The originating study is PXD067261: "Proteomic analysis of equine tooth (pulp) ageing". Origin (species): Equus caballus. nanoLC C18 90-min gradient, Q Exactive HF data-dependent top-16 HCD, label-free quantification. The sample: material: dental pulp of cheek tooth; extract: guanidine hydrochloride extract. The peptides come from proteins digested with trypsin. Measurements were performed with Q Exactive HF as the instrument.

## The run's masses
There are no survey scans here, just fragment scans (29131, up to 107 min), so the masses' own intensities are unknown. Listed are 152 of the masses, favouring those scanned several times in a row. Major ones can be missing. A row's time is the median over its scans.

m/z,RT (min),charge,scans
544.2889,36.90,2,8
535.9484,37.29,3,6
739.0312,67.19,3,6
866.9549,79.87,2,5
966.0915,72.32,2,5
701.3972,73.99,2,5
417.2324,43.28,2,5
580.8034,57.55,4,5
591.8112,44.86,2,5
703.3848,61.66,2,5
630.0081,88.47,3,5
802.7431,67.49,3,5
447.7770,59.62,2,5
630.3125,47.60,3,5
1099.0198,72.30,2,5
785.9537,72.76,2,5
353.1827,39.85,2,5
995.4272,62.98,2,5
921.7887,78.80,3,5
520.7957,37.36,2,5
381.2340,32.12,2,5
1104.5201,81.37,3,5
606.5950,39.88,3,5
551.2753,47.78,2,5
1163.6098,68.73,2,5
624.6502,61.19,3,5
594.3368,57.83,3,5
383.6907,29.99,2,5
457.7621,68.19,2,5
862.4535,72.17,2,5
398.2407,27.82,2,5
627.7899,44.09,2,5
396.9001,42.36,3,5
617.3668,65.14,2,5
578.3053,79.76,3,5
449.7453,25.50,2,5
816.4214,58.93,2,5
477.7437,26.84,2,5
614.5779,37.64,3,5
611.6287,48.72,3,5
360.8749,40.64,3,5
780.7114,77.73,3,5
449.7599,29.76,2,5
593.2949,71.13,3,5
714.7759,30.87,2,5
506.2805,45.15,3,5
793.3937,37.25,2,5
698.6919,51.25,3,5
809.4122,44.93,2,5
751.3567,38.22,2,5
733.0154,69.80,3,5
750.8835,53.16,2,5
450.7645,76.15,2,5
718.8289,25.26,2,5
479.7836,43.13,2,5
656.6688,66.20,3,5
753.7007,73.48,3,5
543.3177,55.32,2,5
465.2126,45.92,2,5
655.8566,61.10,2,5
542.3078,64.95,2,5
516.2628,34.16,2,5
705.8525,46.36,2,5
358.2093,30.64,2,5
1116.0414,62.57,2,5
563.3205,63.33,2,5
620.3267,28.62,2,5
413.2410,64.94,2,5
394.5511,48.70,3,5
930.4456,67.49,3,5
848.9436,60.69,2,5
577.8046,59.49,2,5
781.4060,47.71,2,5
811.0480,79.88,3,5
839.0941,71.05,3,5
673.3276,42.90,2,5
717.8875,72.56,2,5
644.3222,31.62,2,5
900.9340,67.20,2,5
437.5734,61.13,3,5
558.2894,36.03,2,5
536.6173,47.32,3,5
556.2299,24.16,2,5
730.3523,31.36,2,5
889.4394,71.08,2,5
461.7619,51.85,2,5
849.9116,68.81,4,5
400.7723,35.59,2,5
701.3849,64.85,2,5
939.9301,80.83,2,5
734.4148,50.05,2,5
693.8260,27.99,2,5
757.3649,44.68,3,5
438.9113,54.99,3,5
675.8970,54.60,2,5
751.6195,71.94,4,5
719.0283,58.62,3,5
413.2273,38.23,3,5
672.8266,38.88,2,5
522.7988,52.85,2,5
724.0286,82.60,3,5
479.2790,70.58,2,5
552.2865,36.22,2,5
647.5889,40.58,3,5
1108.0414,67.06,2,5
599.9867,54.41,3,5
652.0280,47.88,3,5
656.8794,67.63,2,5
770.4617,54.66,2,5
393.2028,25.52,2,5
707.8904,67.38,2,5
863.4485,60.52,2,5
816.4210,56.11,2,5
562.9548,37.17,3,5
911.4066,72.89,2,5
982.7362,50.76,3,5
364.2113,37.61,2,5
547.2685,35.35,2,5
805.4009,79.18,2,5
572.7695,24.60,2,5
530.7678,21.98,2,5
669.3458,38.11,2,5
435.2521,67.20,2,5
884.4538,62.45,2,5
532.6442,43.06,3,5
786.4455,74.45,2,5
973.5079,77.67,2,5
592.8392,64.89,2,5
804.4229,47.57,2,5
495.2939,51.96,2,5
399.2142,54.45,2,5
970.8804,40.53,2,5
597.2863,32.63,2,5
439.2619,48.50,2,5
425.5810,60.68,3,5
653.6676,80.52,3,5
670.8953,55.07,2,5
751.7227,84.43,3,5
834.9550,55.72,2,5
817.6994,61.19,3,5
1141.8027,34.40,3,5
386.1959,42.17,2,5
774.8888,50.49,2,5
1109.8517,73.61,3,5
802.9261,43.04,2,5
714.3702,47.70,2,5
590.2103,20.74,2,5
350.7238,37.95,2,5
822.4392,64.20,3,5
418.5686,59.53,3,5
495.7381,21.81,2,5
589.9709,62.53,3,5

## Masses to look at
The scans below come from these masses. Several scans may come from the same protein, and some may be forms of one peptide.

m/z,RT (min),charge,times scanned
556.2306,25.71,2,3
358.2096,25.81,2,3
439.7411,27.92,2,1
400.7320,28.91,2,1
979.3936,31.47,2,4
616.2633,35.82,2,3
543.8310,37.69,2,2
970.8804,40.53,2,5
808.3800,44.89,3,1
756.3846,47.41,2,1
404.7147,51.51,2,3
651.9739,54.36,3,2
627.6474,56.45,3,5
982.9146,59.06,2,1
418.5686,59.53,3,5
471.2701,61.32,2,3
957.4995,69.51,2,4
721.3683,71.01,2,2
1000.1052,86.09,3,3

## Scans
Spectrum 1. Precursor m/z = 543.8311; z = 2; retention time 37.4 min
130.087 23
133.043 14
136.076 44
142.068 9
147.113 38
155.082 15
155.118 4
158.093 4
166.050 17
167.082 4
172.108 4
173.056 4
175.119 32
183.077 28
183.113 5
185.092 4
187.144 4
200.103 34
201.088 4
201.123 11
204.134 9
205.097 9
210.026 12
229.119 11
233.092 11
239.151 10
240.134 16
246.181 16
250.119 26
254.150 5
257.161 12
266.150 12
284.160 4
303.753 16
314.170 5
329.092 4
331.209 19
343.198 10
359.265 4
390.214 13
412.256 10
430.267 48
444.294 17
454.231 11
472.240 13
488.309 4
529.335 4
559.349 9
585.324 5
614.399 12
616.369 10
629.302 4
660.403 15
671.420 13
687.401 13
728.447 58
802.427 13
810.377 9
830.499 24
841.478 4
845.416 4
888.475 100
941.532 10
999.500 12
Possible peptides: {"KQSALAELVK": 0.99}
Source protein: Albumin (ALB, P35747)
Fragment matches: y(1)-NH3 at 130.087; y(1) at 147.113; b(2)-H2O at 239.151; b(2)-NH3 at 240.134; y(2) at 246.181; b(2) at 257.161; y(3) at 359.265; y(4) at 488.309; y(5) at 559.349; y(8) at 830.499; b(8) at 841.478; y(9)-NH3 at 941.532
Likely also present: AQC(cam)GGGLLGVR, charge 2, m/z 544.29; its peaks: y(1) at 175.119; b(2) at 200.103; y(3) at 331.209; y(4) at 444.294; y(6) at 614.399; y(7) at 671.420; y(8) at 728.447; y(9) at 888.475

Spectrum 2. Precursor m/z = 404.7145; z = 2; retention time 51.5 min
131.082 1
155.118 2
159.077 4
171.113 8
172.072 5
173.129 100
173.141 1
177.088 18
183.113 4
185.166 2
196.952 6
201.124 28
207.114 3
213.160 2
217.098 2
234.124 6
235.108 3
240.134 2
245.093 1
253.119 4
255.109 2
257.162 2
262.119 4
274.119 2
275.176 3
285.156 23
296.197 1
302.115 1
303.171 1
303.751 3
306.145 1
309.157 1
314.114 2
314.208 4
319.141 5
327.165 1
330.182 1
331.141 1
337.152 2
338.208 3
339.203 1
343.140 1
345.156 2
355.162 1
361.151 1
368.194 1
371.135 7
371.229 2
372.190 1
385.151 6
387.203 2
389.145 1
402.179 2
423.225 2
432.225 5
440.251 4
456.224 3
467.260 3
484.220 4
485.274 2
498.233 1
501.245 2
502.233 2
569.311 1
Possible peptides: {"TVLGNFSA": 0.95}
Source protein: Albumin (ALB, P35747)
Fragment matches: y(2)-H2O at 159.077; internal LG at 171.113; internal GN at 172.072; a(2) at 173.129; y(2) at 177.088; b(2)-H2O at 183.113; internal VL-CO at 185.166; b(2) at 201.124; internal FS-CO at 207.114; internal VL at 213.160; internal FS-H2O at 217.098; internal NF-CO at 234.124; internal FS at 235.108; internal NF at 262.119; internal LGN at 285.156; b(3)-H2O at 296.197; y(3)-H2O at 306.145; b(3) at 314.208; internal GNF at 319.141; b(4) at 371.229; internal LGNF at 432.225; b(5)-H2O at 467.260; b(5) at 485.274

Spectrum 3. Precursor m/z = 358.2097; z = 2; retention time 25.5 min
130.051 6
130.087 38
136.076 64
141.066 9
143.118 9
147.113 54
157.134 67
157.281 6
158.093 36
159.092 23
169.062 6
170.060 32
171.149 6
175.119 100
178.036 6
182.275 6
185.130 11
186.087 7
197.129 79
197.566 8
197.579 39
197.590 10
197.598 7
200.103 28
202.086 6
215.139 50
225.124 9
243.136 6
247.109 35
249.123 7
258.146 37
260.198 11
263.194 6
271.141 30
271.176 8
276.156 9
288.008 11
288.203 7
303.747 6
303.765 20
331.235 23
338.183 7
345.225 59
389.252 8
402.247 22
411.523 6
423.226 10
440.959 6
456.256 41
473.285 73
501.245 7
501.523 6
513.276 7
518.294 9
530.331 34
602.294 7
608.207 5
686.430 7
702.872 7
Possible peptides: {"LEAGLGR": 0.40, "ELAGAVR": 0.20, "something else": 0.40}
More than one peptide fits the precursor and some of the fragments.
Fragment matches (first sequence): y(1)-NH3 at 158.093; y(1) at 175.119; a(2) at 215.139; b(2)-H2O at 225.124; b(2) at 243.136; y(3) at 345.225; y(4) at 402.247; y(5)-NH3 at 456.256; y(5) at 473.285

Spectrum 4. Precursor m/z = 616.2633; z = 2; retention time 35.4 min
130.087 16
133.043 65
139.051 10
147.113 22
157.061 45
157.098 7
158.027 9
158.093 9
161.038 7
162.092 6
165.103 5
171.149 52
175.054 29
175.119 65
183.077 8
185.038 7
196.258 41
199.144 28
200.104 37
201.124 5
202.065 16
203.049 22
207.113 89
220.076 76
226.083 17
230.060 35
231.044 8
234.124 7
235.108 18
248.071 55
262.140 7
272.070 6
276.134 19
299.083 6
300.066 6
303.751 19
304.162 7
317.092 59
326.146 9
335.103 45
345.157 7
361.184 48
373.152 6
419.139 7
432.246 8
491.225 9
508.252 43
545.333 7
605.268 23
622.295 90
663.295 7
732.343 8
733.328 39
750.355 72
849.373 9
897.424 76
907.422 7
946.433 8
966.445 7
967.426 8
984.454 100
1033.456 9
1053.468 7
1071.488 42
Possible peptides: {"C(cam)SSFQNFGER": 0.99}
Source protein: Albumin (ALB, P35747)
Fragment matches: a(1) at 133.043; y(1)-NH3 at 158.093; y(1) at 175.119; internal SF-CO at 207.113; a(2) at 220.076; b(2)-H2O at 230.060; internal SF at 235.108; b(2) at 248.071; internal FQ at 276.134; y(2) at 304.162; b(3)-H2O at 317.092; b(3) at 335.103; y(3) at 361.184; y(4)-NH3 at 491.225; y(4) at 508.252; y(5)-NH3 at 605.268; y(5) at 622.295; y(6)-H2O at 732.343; y(6)-NH3 at 733.328; y(6) at 750.355; y(7) at 897.424; y(8)-H2O at 966.445; y(8)-NH3 at 967.426; y(8) at 984.454; y(9)-H2O at 1053.468; y(9) at 1071.488

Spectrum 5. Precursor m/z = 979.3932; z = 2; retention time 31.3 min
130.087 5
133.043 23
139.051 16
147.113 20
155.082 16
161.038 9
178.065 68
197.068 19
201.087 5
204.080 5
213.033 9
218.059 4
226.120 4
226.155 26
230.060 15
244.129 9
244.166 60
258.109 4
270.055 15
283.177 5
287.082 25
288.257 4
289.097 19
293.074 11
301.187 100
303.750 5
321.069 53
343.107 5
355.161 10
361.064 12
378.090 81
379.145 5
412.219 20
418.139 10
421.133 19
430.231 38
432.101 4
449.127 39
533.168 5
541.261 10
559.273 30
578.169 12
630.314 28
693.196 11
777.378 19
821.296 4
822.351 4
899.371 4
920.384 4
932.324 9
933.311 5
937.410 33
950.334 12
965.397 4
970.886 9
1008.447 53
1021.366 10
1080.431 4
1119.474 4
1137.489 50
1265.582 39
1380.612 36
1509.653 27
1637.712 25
Possible peptides: {"C(cam)C(cam)GAEDKEAC(cam)FAEEGPK": 0.99}
Source protein: a variant or close relative of Albumin (ALB, P35747)
Fragment matches: y(1)-NH3 at 130.087; a(1) at 133.043; y(1) at 147.113; internal GP at 155.082; internal AE at 201.087; internal C(cam)G at 218.059; y(2)-H2O at 226.155; internal DK at 244.129; y(2) at 244.166; internal GAE at 258.109; y(3)-H2O at 283.177; internal C(cam)GA at 289.097; a(2) at 293.074; y(3) at 301.187; b(2) at 321.069; b(3) at 378.090; internal AC(cam)F at 379.145; y(4)-H2O at 412.219; internal C(cam)GAE at 418.139; a(4) at 421.133; y(4) at 430.231; b(4) at 449.127; y(5)-H2O at 541.261; y(5) at 559.273; b(5) at 578.169; y(6) at 630.314; b(6) at 693.196; y(7) at 777.378; b(7) at 821.296; y(16)^2 at 899.371; y(8)-NH3 at 920.384; b(8)-H2O at 932.324; b(8)-NH3 at 933.311; y(8) at 937.410; b(8) at 950.334; precursor-NH3^2 at 970.886; y(9) at 1008.447; b(9) at 1021.366; y(10)-H2O at 1119.474; y(10) at 1137.489; y(11) at 1265.582; y(12) at 1380.612; y(13) at 1509.653; y(15) at 1637.712

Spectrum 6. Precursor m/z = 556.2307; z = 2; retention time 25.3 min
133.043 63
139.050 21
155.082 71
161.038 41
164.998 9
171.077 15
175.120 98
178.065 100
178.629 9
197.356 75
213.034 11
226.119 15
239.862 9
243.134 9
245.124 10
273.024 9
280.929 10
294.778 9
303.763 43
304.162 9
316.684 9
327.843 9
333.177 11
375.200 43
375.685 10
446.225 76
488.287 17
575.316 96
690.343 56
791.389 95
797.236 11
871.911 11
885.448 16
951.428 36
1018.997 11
Possible peptides: {"C(cam)C(cam)TDSLAER": 0.99}
Source protein: Albumin (ALB, P35747)
Fragment matches: a(1) at 133.043; y(1) at 175.120; y(2) at 304.162; y(3) at 375.200; y(4) at 488.287; y(5) at 575.316; y(6) at 690.343; y(7) at 791.389; y(8) at 951.428

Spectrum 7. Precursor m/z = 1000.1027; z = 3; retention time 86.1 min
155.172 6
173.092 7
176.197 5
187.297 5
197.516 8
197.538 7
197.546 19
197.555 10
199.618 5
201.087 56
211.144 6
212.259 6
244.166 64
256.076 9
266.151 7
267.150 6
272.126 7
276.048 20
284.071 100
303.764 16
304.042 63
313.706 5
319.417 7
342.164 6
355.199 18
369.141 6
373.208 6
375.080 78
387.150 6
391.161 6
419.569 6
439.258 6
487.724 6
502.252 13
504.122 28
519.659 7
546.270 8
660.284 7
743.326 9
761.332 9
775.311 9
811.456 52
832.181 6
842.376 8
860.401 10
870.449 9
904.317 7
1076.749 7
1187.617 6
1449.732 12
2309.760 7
Possible peptides: {"C(pyrocam)C(cam)AEADPPAC(cam)YATVFDQFTPLVEEPK": 0.40, "something else": 0.60}
Source protein: a variant or close relative of Albumin (ALB, P35747), if the peptide is right
Fragment matches: internal AT at 173.092; internal AE at 201.087; internal PL at 211.144; y(2) at 244.166; internal PPA at 266.151; internal AEA at 272.126; a(2) at 276.048; b(2) at 304.042; y(3)-H2O at 355.199; y(3) at 373.208; b(3) at 375.080; internal AEAD at 387.150; internal FDQ at 391.161; internal PLVE at 439.258; y(4) at 502.252; b(4) at 504.122; internal PPAC(cam)YA at 660.284; y(7) at 811.456; y(12) at 1449.732

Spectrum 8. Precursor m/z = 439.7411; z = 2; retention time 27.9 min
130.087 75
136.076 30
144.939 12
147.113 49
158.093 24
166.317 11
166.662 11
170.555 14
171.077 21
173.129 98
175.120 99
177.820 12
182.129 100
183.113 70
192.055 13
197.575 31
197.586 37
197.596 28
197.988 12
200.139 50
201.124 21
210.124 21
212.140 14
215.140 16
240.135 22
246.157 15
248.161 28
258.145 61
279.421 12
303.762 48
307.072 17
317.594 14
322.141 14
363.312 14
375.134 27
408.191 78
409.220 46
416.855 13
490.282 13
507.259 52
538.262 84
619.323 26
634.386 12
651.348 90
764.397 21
Possible peptides: {"QVIEYAR": 0.90}
Source protein: 26S proteasome non-ATPase regulatory subunit 8 (PSMD8, F6UMB8)
Fragment matches: immonium Y at 136.076; y(1)-NH3 at 158.093; y(1) at 175.120; a(2) at 200.139; b(2)-H2O at 210.124; y(2) at 246.157; y(3) at 409.220; y(4) at 538.262; y(5) at 651.348

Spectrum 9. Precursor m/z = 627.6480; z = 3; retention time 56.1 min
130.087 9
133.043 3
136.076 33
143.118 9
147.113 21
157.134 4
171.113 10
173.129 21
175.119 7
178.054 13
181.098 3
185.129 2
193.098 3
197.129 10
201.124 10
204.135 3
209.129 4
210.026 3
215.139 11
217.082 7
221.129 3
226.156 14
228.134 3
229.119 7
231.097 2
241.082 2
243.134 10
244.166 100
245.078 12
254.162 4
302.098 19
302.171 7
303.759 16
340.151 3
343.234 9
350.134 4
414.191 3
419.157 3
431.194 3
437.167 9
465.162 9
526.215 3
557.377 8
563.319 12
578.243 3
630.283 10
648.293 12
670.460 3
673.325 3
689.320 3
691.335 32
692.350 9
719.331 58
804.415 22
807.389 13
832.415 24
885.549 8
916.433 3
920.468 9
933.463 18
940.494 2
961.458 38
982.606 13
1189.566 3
Possible peptides: {"RPC(cam)FSALELDEGYVPK": 0.99}
Source protein: Albumin (ALB, P35747)
Fragment matches: y(1)-NH3 at 130.087; immonium C(cam) at 133.043; immonium Y at 136.076; y(1) at 147.113; internal AL-CO at 157.134; internal AL at 185.129; internal VP at 197.129; internal LD-CO at 201.124; internal LE-CO at 215.139; internal DE-CO at 217.082; y(2)-H2O at 226.156; internal LD at 229.119; internal LE at 243.134; y(2) at 244.166; internal DE at 245.078; b(2) at 254.162; internal DEG at 302.098; y(3) at 343.234; internal EGY at 350.134; b(3) at 414.191; internal DEGY at 465.162; y(5) at 563.319; b(5)-H2O at 630.283; b(5) at 648.293; a(6) at 691.335; b(6) at 719.331; a(7) at 804.415; y(7) at 807.389; b(7) at 832.415; y(8) at 920.468; a(8) at 933.463; b(8) at 961.458; b(10) at 1189.566

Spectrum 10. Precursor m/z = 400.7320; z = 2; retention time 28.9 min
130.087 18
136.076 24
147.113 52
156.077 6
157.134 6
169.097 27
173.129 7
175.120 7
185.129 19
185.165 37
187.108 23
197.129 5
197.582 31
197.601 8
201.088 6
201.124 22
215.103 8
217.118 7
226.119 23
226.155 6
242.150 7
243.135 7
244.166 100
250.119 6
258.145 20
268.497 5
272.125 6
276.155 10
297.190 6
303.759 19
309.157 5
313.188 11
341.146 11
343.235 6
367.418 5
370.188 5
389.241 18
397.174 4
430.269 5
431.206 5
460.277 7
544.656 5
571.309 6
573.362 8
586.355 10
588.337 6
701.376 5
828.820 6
Possible peptides: {"VDGVSVPK": 0.99}
Source protein: Eukaryotic translation initiation factor 4B (EIF4B, A0A5F5PKQ6)
Fragment matches: y(1)-NH3 at 130.087; y(1) at 147.113; a(2) at 187.108; b(2) at 215.103; y(2)-H2O at 226.155; y(2) at 244.166; b(3) at 272.125; y(3) at 343.235; y(4) at 430.269; y(6) at 586.355

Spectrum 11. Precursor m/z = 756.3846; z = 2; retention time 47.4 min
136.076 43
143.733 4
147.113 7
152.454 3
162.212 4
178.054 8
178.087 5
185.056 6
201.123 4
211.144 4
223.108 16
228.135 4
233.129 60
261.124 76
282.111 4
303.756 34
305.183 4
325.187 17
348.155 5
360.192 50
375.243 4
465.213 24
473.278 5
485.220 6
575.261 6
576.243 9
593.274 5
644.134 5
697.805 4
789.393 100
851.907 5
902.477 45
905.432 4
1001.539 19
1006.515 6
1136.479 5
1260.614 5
Possible peptides: {"YSPYVLPVQC(cam)TGK": 0.98}
Source protein: Sodium/potassium-transporting ATPase subunit beta (ATP1B1, F6PN44)
Fragment matches: immonium Y at 136.076; y(1) at 147.113; internal LP at 211.144; a(2) at 223.108; internal VQ at 228.135; internal PY-CO at 233.129; internal PY at 261.124; y(3) at 305.183; internal PVQ at 325.187; b(3) at 348.155; internal PYV at 360.192; y(4) at 465.213; internal PYVL at 473.278; internal PVQC(cam) at 485.220; y(5)-H2O at 575.261; y(5)-NH3 at 576.243; y(5) at 593.274; y(7) at 789.393; y(8) at 902.477; y(9) at 1001.539

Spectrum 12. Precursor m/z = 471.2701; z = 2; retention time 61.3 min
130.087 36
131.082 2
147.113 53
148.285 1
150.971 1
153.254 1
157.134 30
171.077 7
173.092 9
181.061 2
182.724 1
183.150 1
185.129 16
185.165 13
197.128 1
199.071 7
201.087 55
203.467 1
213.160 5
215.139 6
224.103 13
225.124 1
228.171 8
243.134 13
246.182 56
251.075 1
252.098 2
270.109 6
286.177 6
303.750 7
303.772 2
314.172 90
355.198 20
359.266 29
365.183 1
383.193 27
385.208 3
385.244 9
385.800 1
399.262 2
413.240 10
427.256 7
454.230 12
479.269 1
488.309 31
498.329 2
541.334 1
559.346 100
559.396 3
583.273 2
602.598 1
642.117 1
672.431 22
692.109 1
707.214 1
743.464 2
Compared with scan 1, this peptide measures about 145.12 Da lighter. Recurring here: scan 1's y(1), y(2), y(3), y(4) and y(5).
Possible peptides: {"(pyro)-QSALAELVK": 0.99}
Source protein: Albumin (ALB, P35747)
Fragment matches: y(1)-NH3 at 130.087; y(1) at 147.113; internal AL-CO at 157.134; a(2) at 171.077; internal AE-CO at 173.092; b(2)-H2O at 181.061; internal AL at 185.129; internal LV-CO at 185.165; b(2) at 199.071; internal AE at 201.087; internal LV at 213.160; internal EL-CO at 215.139; internal EL-H2O at 225.124; y(2)-H2O at 228.171; internal EL at 243.134; y(2) at 246.182; b(3)-H2O at 252.098; b(3) at 270.109; internal LAE at 314.172; a(4) at 355.198; y(3) at 359.266; b(4)-H2O at 365.183; b(4) at 383.193; internal ALAE at 385.208; internal AELV at 413.240; internal LAEL at 427.256; b(5) at 454.230; y(4) at 488.309; y(5)-H2O at 541.334; y(5) at 559.346; b(6) at 583.273; y(6) at 672.431; y(7) at 743.464

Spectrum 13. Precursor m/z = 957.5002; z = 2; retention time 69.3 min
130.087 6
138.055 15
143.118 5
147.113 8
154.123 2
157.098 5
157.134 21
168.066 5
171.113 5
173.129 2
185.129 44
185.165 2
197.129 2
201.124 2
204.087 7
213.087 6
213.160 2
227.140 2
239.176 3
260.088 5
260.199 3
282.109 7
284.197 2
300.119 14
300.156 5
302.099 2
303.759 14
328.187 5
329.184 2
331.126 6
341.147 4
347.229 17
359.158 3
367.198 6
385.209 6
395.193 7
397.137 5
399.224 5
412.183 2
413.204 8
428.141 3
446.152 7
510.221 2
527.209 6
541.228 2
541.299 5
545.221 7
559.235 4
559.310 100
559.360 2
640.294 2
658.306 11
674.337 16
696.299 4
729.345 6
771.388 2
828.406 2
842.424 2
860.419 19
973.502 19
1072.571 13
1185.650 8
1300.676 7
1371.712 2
Possible peptides: {"IAVGSDADLVIWDPDSIK": 0.99}
Source protein: Dihydropyrimidinase-related protein 2 (DPYSL2, A0A9L0SPS8)
Fragment matches: y(1)-NH3 at 130.087; internal AV-CO at 143.118; y(1) at 147.113; internal VG at 157.098; a(2) at 157.134; internal AV at 171.113; internal SI-CO at 173.129; b(2) at 185.129; internal LV-CO at 185.165; internal SI at 201.124; internal DP at 213.087; internal LV at 213.160; internal GSD at 260.088; y(2) at 260.199; internal PDS-H2O at 282.109; b(3) at 284.197; internal PDS at 300.119; internal ADL at 300.156; internal DAD at 302.099; internal DLV at 328.187; internal GSDA at 331.126; y(3) at 347.229; internal VGSD at 359.158; internal ADLV at 399.224; internal PDSI at 413.204; y(5)-H2O at 541.299; y(5) at 559.310; y(6) at 674.337; b(8) at 729.345; b(9) at 842.424; y(7) at 860.419; y(8) at 973.502; y(9) at 1072.571; y(10) at 1185.650; y(11) at 1300.676; y(12) at 1371.712

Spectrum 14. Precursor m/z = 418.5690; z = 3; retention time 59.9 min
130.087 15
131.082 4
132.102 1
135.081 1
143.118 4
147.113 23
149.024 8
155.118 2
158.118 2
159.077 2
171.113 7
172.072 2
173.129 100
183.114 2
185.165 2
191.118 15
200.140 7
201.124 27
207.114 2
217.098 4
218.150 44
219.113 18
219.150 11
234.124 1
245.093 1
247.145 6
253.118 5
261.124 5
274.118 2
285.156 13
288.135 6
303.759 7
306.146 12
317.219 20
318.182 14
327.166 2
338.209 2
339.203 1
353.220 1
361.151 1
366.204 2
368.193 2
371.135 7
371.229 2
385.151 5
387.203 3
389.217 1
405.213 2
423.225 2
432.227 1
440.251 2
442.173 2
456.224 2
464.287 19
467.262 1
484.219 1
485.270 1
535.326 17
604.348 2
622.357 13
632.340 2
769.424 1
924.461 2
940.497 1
Against scan 2, this peptide measures about 445.27 Da heavier. The peaks in common include scan 2's b(2), b(4) and b(5). Moved by the same mass: scan 2's y(2) to 622.357 (y(6) here).
Possible peptides: {"TVLGNFSAFVAK": 0.99}
Source protein: Albumin (ALB, P35747)
Fragment matches: y(1)-NH3 at 130.087; internal SA-CO at 131.082; internal LG-CO at 143.118; y(1) at 147.113; internal SA at 159.077; internal LG at 171.113; internal GN at 172.072; a(2) at 173.129; b(2)-H2O at 183.114; internal AF-CO at 191.118; y(2)-H2O at 200.140; b(2) at 201.124; y(2) at 218.150; internal AF at 219.113; internal FV-CO at 219.150; internal FV at 247.145; internal LGN at 285.156; internal FSA-H2O at 288.135; internal FSA at 306.146; y(3) at 317.219; internal AFV at 318.182; b(4)-H2O at 353.220; b(4) at 371.229; internal AFVA at 389.217; internal SAFV at 405.213; internal LGNF at 432.227; y(4) at 464.287; b(5)-H2O at 467.262; b(5) at 485.270; y(5) at 535.326; y(6)-H2O at 604.348; y(6) at 622.357; b(6) at 632.340; y(7) at 769.424; y(9) at 940.497

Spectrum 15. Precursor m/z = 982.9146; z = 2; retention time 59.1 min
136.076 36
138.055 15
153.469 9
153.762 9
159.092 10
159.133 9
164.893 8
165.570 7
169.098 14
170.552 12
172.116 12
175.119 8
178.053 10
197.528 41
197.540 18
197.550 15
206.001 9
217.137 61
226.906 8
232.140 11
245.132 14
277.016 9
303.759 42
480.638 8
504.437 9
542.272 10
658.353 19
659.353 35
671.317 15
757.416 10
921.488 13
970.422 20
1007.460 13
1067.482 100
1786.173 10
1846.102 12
Possible peptides: {"MLYDMENPPSDEYFGR isolated at M+1": 0.85, "MLYDMEN(deam)PPSDEYFGR": 0.05}
A deamidated peptide is hard to tell from a heavier isotope of the unmodified one.
Source protein: LIM domain containing preferred translocation partner in lipoma (LPP, F7CTC3)
Fragment matches (first sequence): immonium Y at 136.076; y(1) at 175.119; a(2) at 217.137; y(2) at 232.140; b(2) at 245.132; y(4) at 542.272; y(5) at 671.317; y(8) at 970.422; y(9) at 1067.482

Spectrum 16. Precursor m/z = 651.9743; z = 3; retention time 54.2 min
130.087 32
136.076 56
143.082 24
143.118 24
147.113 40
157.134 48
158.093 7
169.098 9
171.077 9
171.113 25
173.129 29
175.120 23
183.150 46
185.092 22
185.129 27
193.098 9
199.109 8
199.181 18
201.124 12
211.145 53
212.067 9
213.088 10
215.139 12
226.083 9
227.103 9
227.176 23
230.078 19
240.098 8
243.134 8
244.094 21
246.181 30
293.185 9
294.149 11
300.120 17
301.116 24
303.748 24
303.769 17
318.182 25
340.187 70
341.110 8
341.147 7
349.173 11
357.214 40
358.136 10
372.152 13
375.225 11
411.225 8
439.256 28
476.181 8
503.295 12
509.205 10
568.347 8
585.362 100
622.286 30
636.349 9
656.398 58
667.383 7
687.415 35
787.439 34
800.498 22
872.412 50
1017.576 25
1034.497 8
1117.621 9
Possible peptides: {"AANDAGYFNNEMAPIEVK": 0.90}
Source protein: Mitochondrial 3-ketoacyl-CoA thiolase-like protein (ACAA2, K9K2H8)
Fragment matches: y(1)-NH3 at 130.087; immonium Y at 136.076; b(2) at 143.082; y(1) at 147.113; b(3)-NH3 at 240.098; internal DAG at 244.094; y(2) at 246.181; y(5)^2 at 293.185; internal AND at 301.116; internal PIE at 340.187; y(3)-H2O at 357.214; internal NNE at 358.136; b(4) at 372.152; y(3) at 375.225; internal APIE at 411.225; internal PIEV at 439.256; y(5) at 585.362; y(6) at 656.398; y(7) at 787.439
Likely also present: ALTSEIALLQSR, charge 2, m/z 651.38; its peaks: y(1) at 175.120; b(2) at 185.129; y(4) at 503.295; y(6) at 687.415; y(7) at 800.498; y(10) at 1117.621

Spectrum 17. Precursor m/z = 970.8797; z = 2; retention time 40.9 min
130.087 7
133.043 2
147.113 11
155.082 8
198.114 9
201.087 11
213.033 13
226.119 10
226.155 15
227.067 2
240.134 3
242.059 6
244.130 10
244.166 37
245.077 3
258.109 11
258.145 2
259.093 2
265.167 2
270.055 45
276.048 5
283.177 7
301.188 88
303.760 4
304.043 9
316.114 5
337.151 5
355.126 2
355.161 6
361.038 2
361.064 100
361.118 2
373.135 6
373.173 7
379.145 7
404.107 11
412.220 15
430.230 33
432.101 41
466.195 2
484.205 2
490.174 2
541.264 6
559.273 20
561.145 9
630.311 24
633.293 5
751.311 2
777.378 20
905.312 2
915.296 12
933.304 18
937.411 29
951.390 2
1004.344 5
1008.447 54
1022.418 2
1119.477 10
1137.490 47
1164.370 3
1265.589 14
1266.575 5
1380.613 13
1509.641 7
Against scan 5, this peptide measures about 17.03 Da lighter. Recurring here: scan 5's y(5), y(6), y(7), y(8), y(9), y(10), y(11) and y(12). Shifted by that mass: scan 5's b(2) to 304.043, b(3) to 361.064, b(4) to 432.101, b(5) to 561.145, b(8) to 933.304.
Possible peptides: {"C(pyrocam)C(cam)GAEDKEAC(cam)FAEEGPK": 0.90}
Source protein: a variant or close relative of Albumin (ALB, P35747)
Fragment matches: y(1)-NH3 at 130.087; immonium C(cam) at 133.043; y(1) at 147.113; internal GP at 155.082; internal AE at 201.087; y(2)-H2O at 226.155; internal ED-H2O at 227.067; internal KE-H2O at 240.134; internal DK at 244.130; y(2) at 244.166; internal ED at 245.077; internal GAE at 258.109; internal KE at 258.145; internal EE at 259.093; a(2) at 276.048; y(3)-H2O at 283.177; y(3) at 301.188; b(2) at 304.043; internal AED at 316.114; internal EDK-H2O at 355.161; b(3) at 361.064; internal EAC(cam) at 361.118; internal GAED at 373.135; internal EDK at 373.173; internal AC(cam)F at 379.145; a(4) at 404.107; y(4)-H2O at 412.220; y(4) at 430.230; b(4) at 432.101; y(5)-H2O at 541.264; y(5) at 559.273; b(5) at 561.145; y(6) at 630.311; y(11)^2 at 633.293; y(7) at 777.378; a(8) at 905.312; b(8)-H2O at 915.296; b(8) at 933.304; y(8) at 937.411; b(9) at 1004.344; y(9) at 1008.447; y(10)-H2O at 1119.477; y(10) at 1137.490; b(10) at 1164.370; y(11) at 1265.589; y(12) at 1380.613

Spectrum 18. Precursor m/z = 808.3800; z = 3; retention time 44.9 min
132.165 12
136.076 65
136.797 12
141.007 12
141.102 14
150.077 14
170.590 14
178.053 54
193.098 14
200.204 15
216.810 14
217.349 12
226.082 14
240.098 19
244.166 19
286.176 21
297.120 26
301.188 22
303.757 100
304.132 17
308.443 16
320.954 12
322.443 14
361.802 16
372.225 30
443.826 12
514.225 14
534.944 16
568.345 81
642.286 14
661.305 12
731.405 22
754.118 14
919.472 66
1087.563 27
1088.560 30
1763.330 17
Possible peptides: {"EQGYTPSGTGNQNPAGMYPVAGPK isolated at M+2": 0.85, "something else": 0.15}
Source protein: LIM domain containing preferred translocation partner in lipoma (LPP, F7CTC3)
Fragment matches: immonium Y at 136.076; b(2)-H2O at 240.098; y(2) at 244.166; b(3)-H2O at 297.120; y(3) at 301.188; y(4) at 372.225; internal PSGTGN at 514.225; y(6) at 568.345; y(7) at 731.405; y(9) at 919.472; y(11) at 1087.563; y(11) M+1 at 1088.560

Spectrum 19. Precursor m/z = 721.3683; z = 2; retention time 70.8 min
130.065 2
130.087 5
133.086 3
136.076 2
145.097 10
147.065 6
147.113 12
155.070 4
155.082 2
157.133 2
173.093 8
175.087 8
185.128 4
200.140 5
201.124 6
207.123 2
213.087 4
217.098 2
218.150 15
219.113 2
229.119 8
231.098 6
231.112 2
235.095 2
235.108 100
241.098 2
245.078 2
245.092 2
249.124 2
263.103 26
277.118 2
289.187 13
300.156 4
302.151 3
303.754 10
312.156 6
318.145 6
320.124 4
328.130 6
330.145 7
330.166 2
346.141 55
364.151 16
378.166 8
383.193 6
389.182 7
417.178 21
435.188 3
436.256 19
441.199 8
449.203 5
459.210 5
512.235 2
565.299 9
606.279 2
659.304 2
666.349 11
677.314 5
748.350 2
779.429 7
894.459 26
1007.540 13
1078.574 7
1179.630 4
Possible peptides: {"DFTAIDLTEFAAK": 0.99}
Source protein: Mitochondrial 3-ketoacyl-CoA thiolase-like protein (ACAA2, K9K2H8)
Fragment matches: y(1)-NH3 at 130.087; internal TA-CO at 145.097; y(1) at 147.113; internal TA-H2O at 155.082; internal AI-CO at 157.133; internal TA at 173.093; internal AI at 185.128; y(2)-H2O at 200.140; y(2)-NH3 at 201.124; internal TE-H2O at 213.087; y(2) at 218.150; internal FA at 219.113; internal ID at 229.119; internal TE at 231.098; internal FT-H2O at 231.112; a(2) at 235.108; b(2)-H2O at 245.092; internal FT at 249.124; b(2) at 263.103; internal EF at 277.118; y(3) at 289.187; internal AID at 300.156; internal DLT-H2O at 312.156; internal DLT at 330.166; b(3)-H2O at 346.141; b(3) at 364.151; internal TEF at 378.166; b(4)-H2O at 417.178; b(4) at 435.188; y(4) at 436.256; internal TEFA at 449.203; internal DLTE at 459.210; y(5) at 565.299; y(6) at 666.349; y(7) at 779.429; y(8) at 894.459; y(9) at 1007.540; y(10) at 1078.574; y(11) at 1179.630

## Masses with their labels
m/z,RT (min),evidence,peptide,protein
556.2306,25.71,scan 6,C(cam)C(cam)TDSLAER,ALB
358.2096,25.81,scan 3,LEAGLGR (only a guess),-
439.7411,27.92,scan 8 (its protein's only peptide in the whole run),QVIEYAR,PSMD8 (rests on one peptide)
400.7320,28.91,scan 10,VDGVSVPK,EIF4B
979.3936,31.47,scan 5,C(cam)C(cam)GAEDKEAC(cam)FAEEGPK,a variant or close relative of ALB
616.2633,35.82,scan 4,C(cam)SSFQNFGER,ALB
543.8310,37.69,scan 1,KQSALAELVK,ALB
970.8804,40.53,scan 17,C(pyrocam)C(cam)GAEDKEAC(cam)FAEEGPK,a variant or close relative of ALB
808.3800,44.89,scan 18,EQGYTPSGTGNQNPAGMYPVAGPK isolated at M+2,LPP
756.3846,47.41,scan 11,YSPYVLPVQC(cam)TGK,ATP1B1
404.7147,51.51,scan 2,TVLGNFSA,ALB
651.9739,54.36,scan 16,AANDAGYFNNEMAPIEVK,ACAA2
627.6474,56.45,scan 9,RPC(cam)FSALELDEGYVPK,ALB
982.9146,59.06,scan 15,MLYDMENPPSDEYFGR isolated at M+1,LPP
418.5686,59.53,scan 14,TVLGNFSAFVAK,ALB
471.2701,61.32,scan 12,(pyro)-QSALAELVK,ALB
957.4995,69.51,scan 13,IAVGSDADLVIWDPDSIK,DPYSL2
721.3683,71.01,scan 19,DFTAIDLTEFAAK,ACAA2
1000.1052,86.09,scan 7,C(pyrocam)C(cam)AEADPPAC(cam)YATVFDQFTPLVEEPK (only a guess),"a variant or close relative of ALB, if the peptide is right"

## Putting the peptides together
- Scans 1, 2, 4, 5, 6, 9, 12, 14 and 17: 8 peptides of Albumin (ALB, P35747) or of its close relatives. Scan 7 may belong here too.
- Scans 15 and 18: 2 peptides of LIM domain containing preferred translocation partner in lipoma (LPP, F7CTC3). These scans cover residues 331-354 and 402-417 of its 614 residues.
- Scans 16 and 19: 2 peptides of Mitochondrial 3-ketoacyl-CoA thiolase-like protein (ACAA2, K9K2H8). These scans cover residues 26-38 and 192-209 of its 397 residues.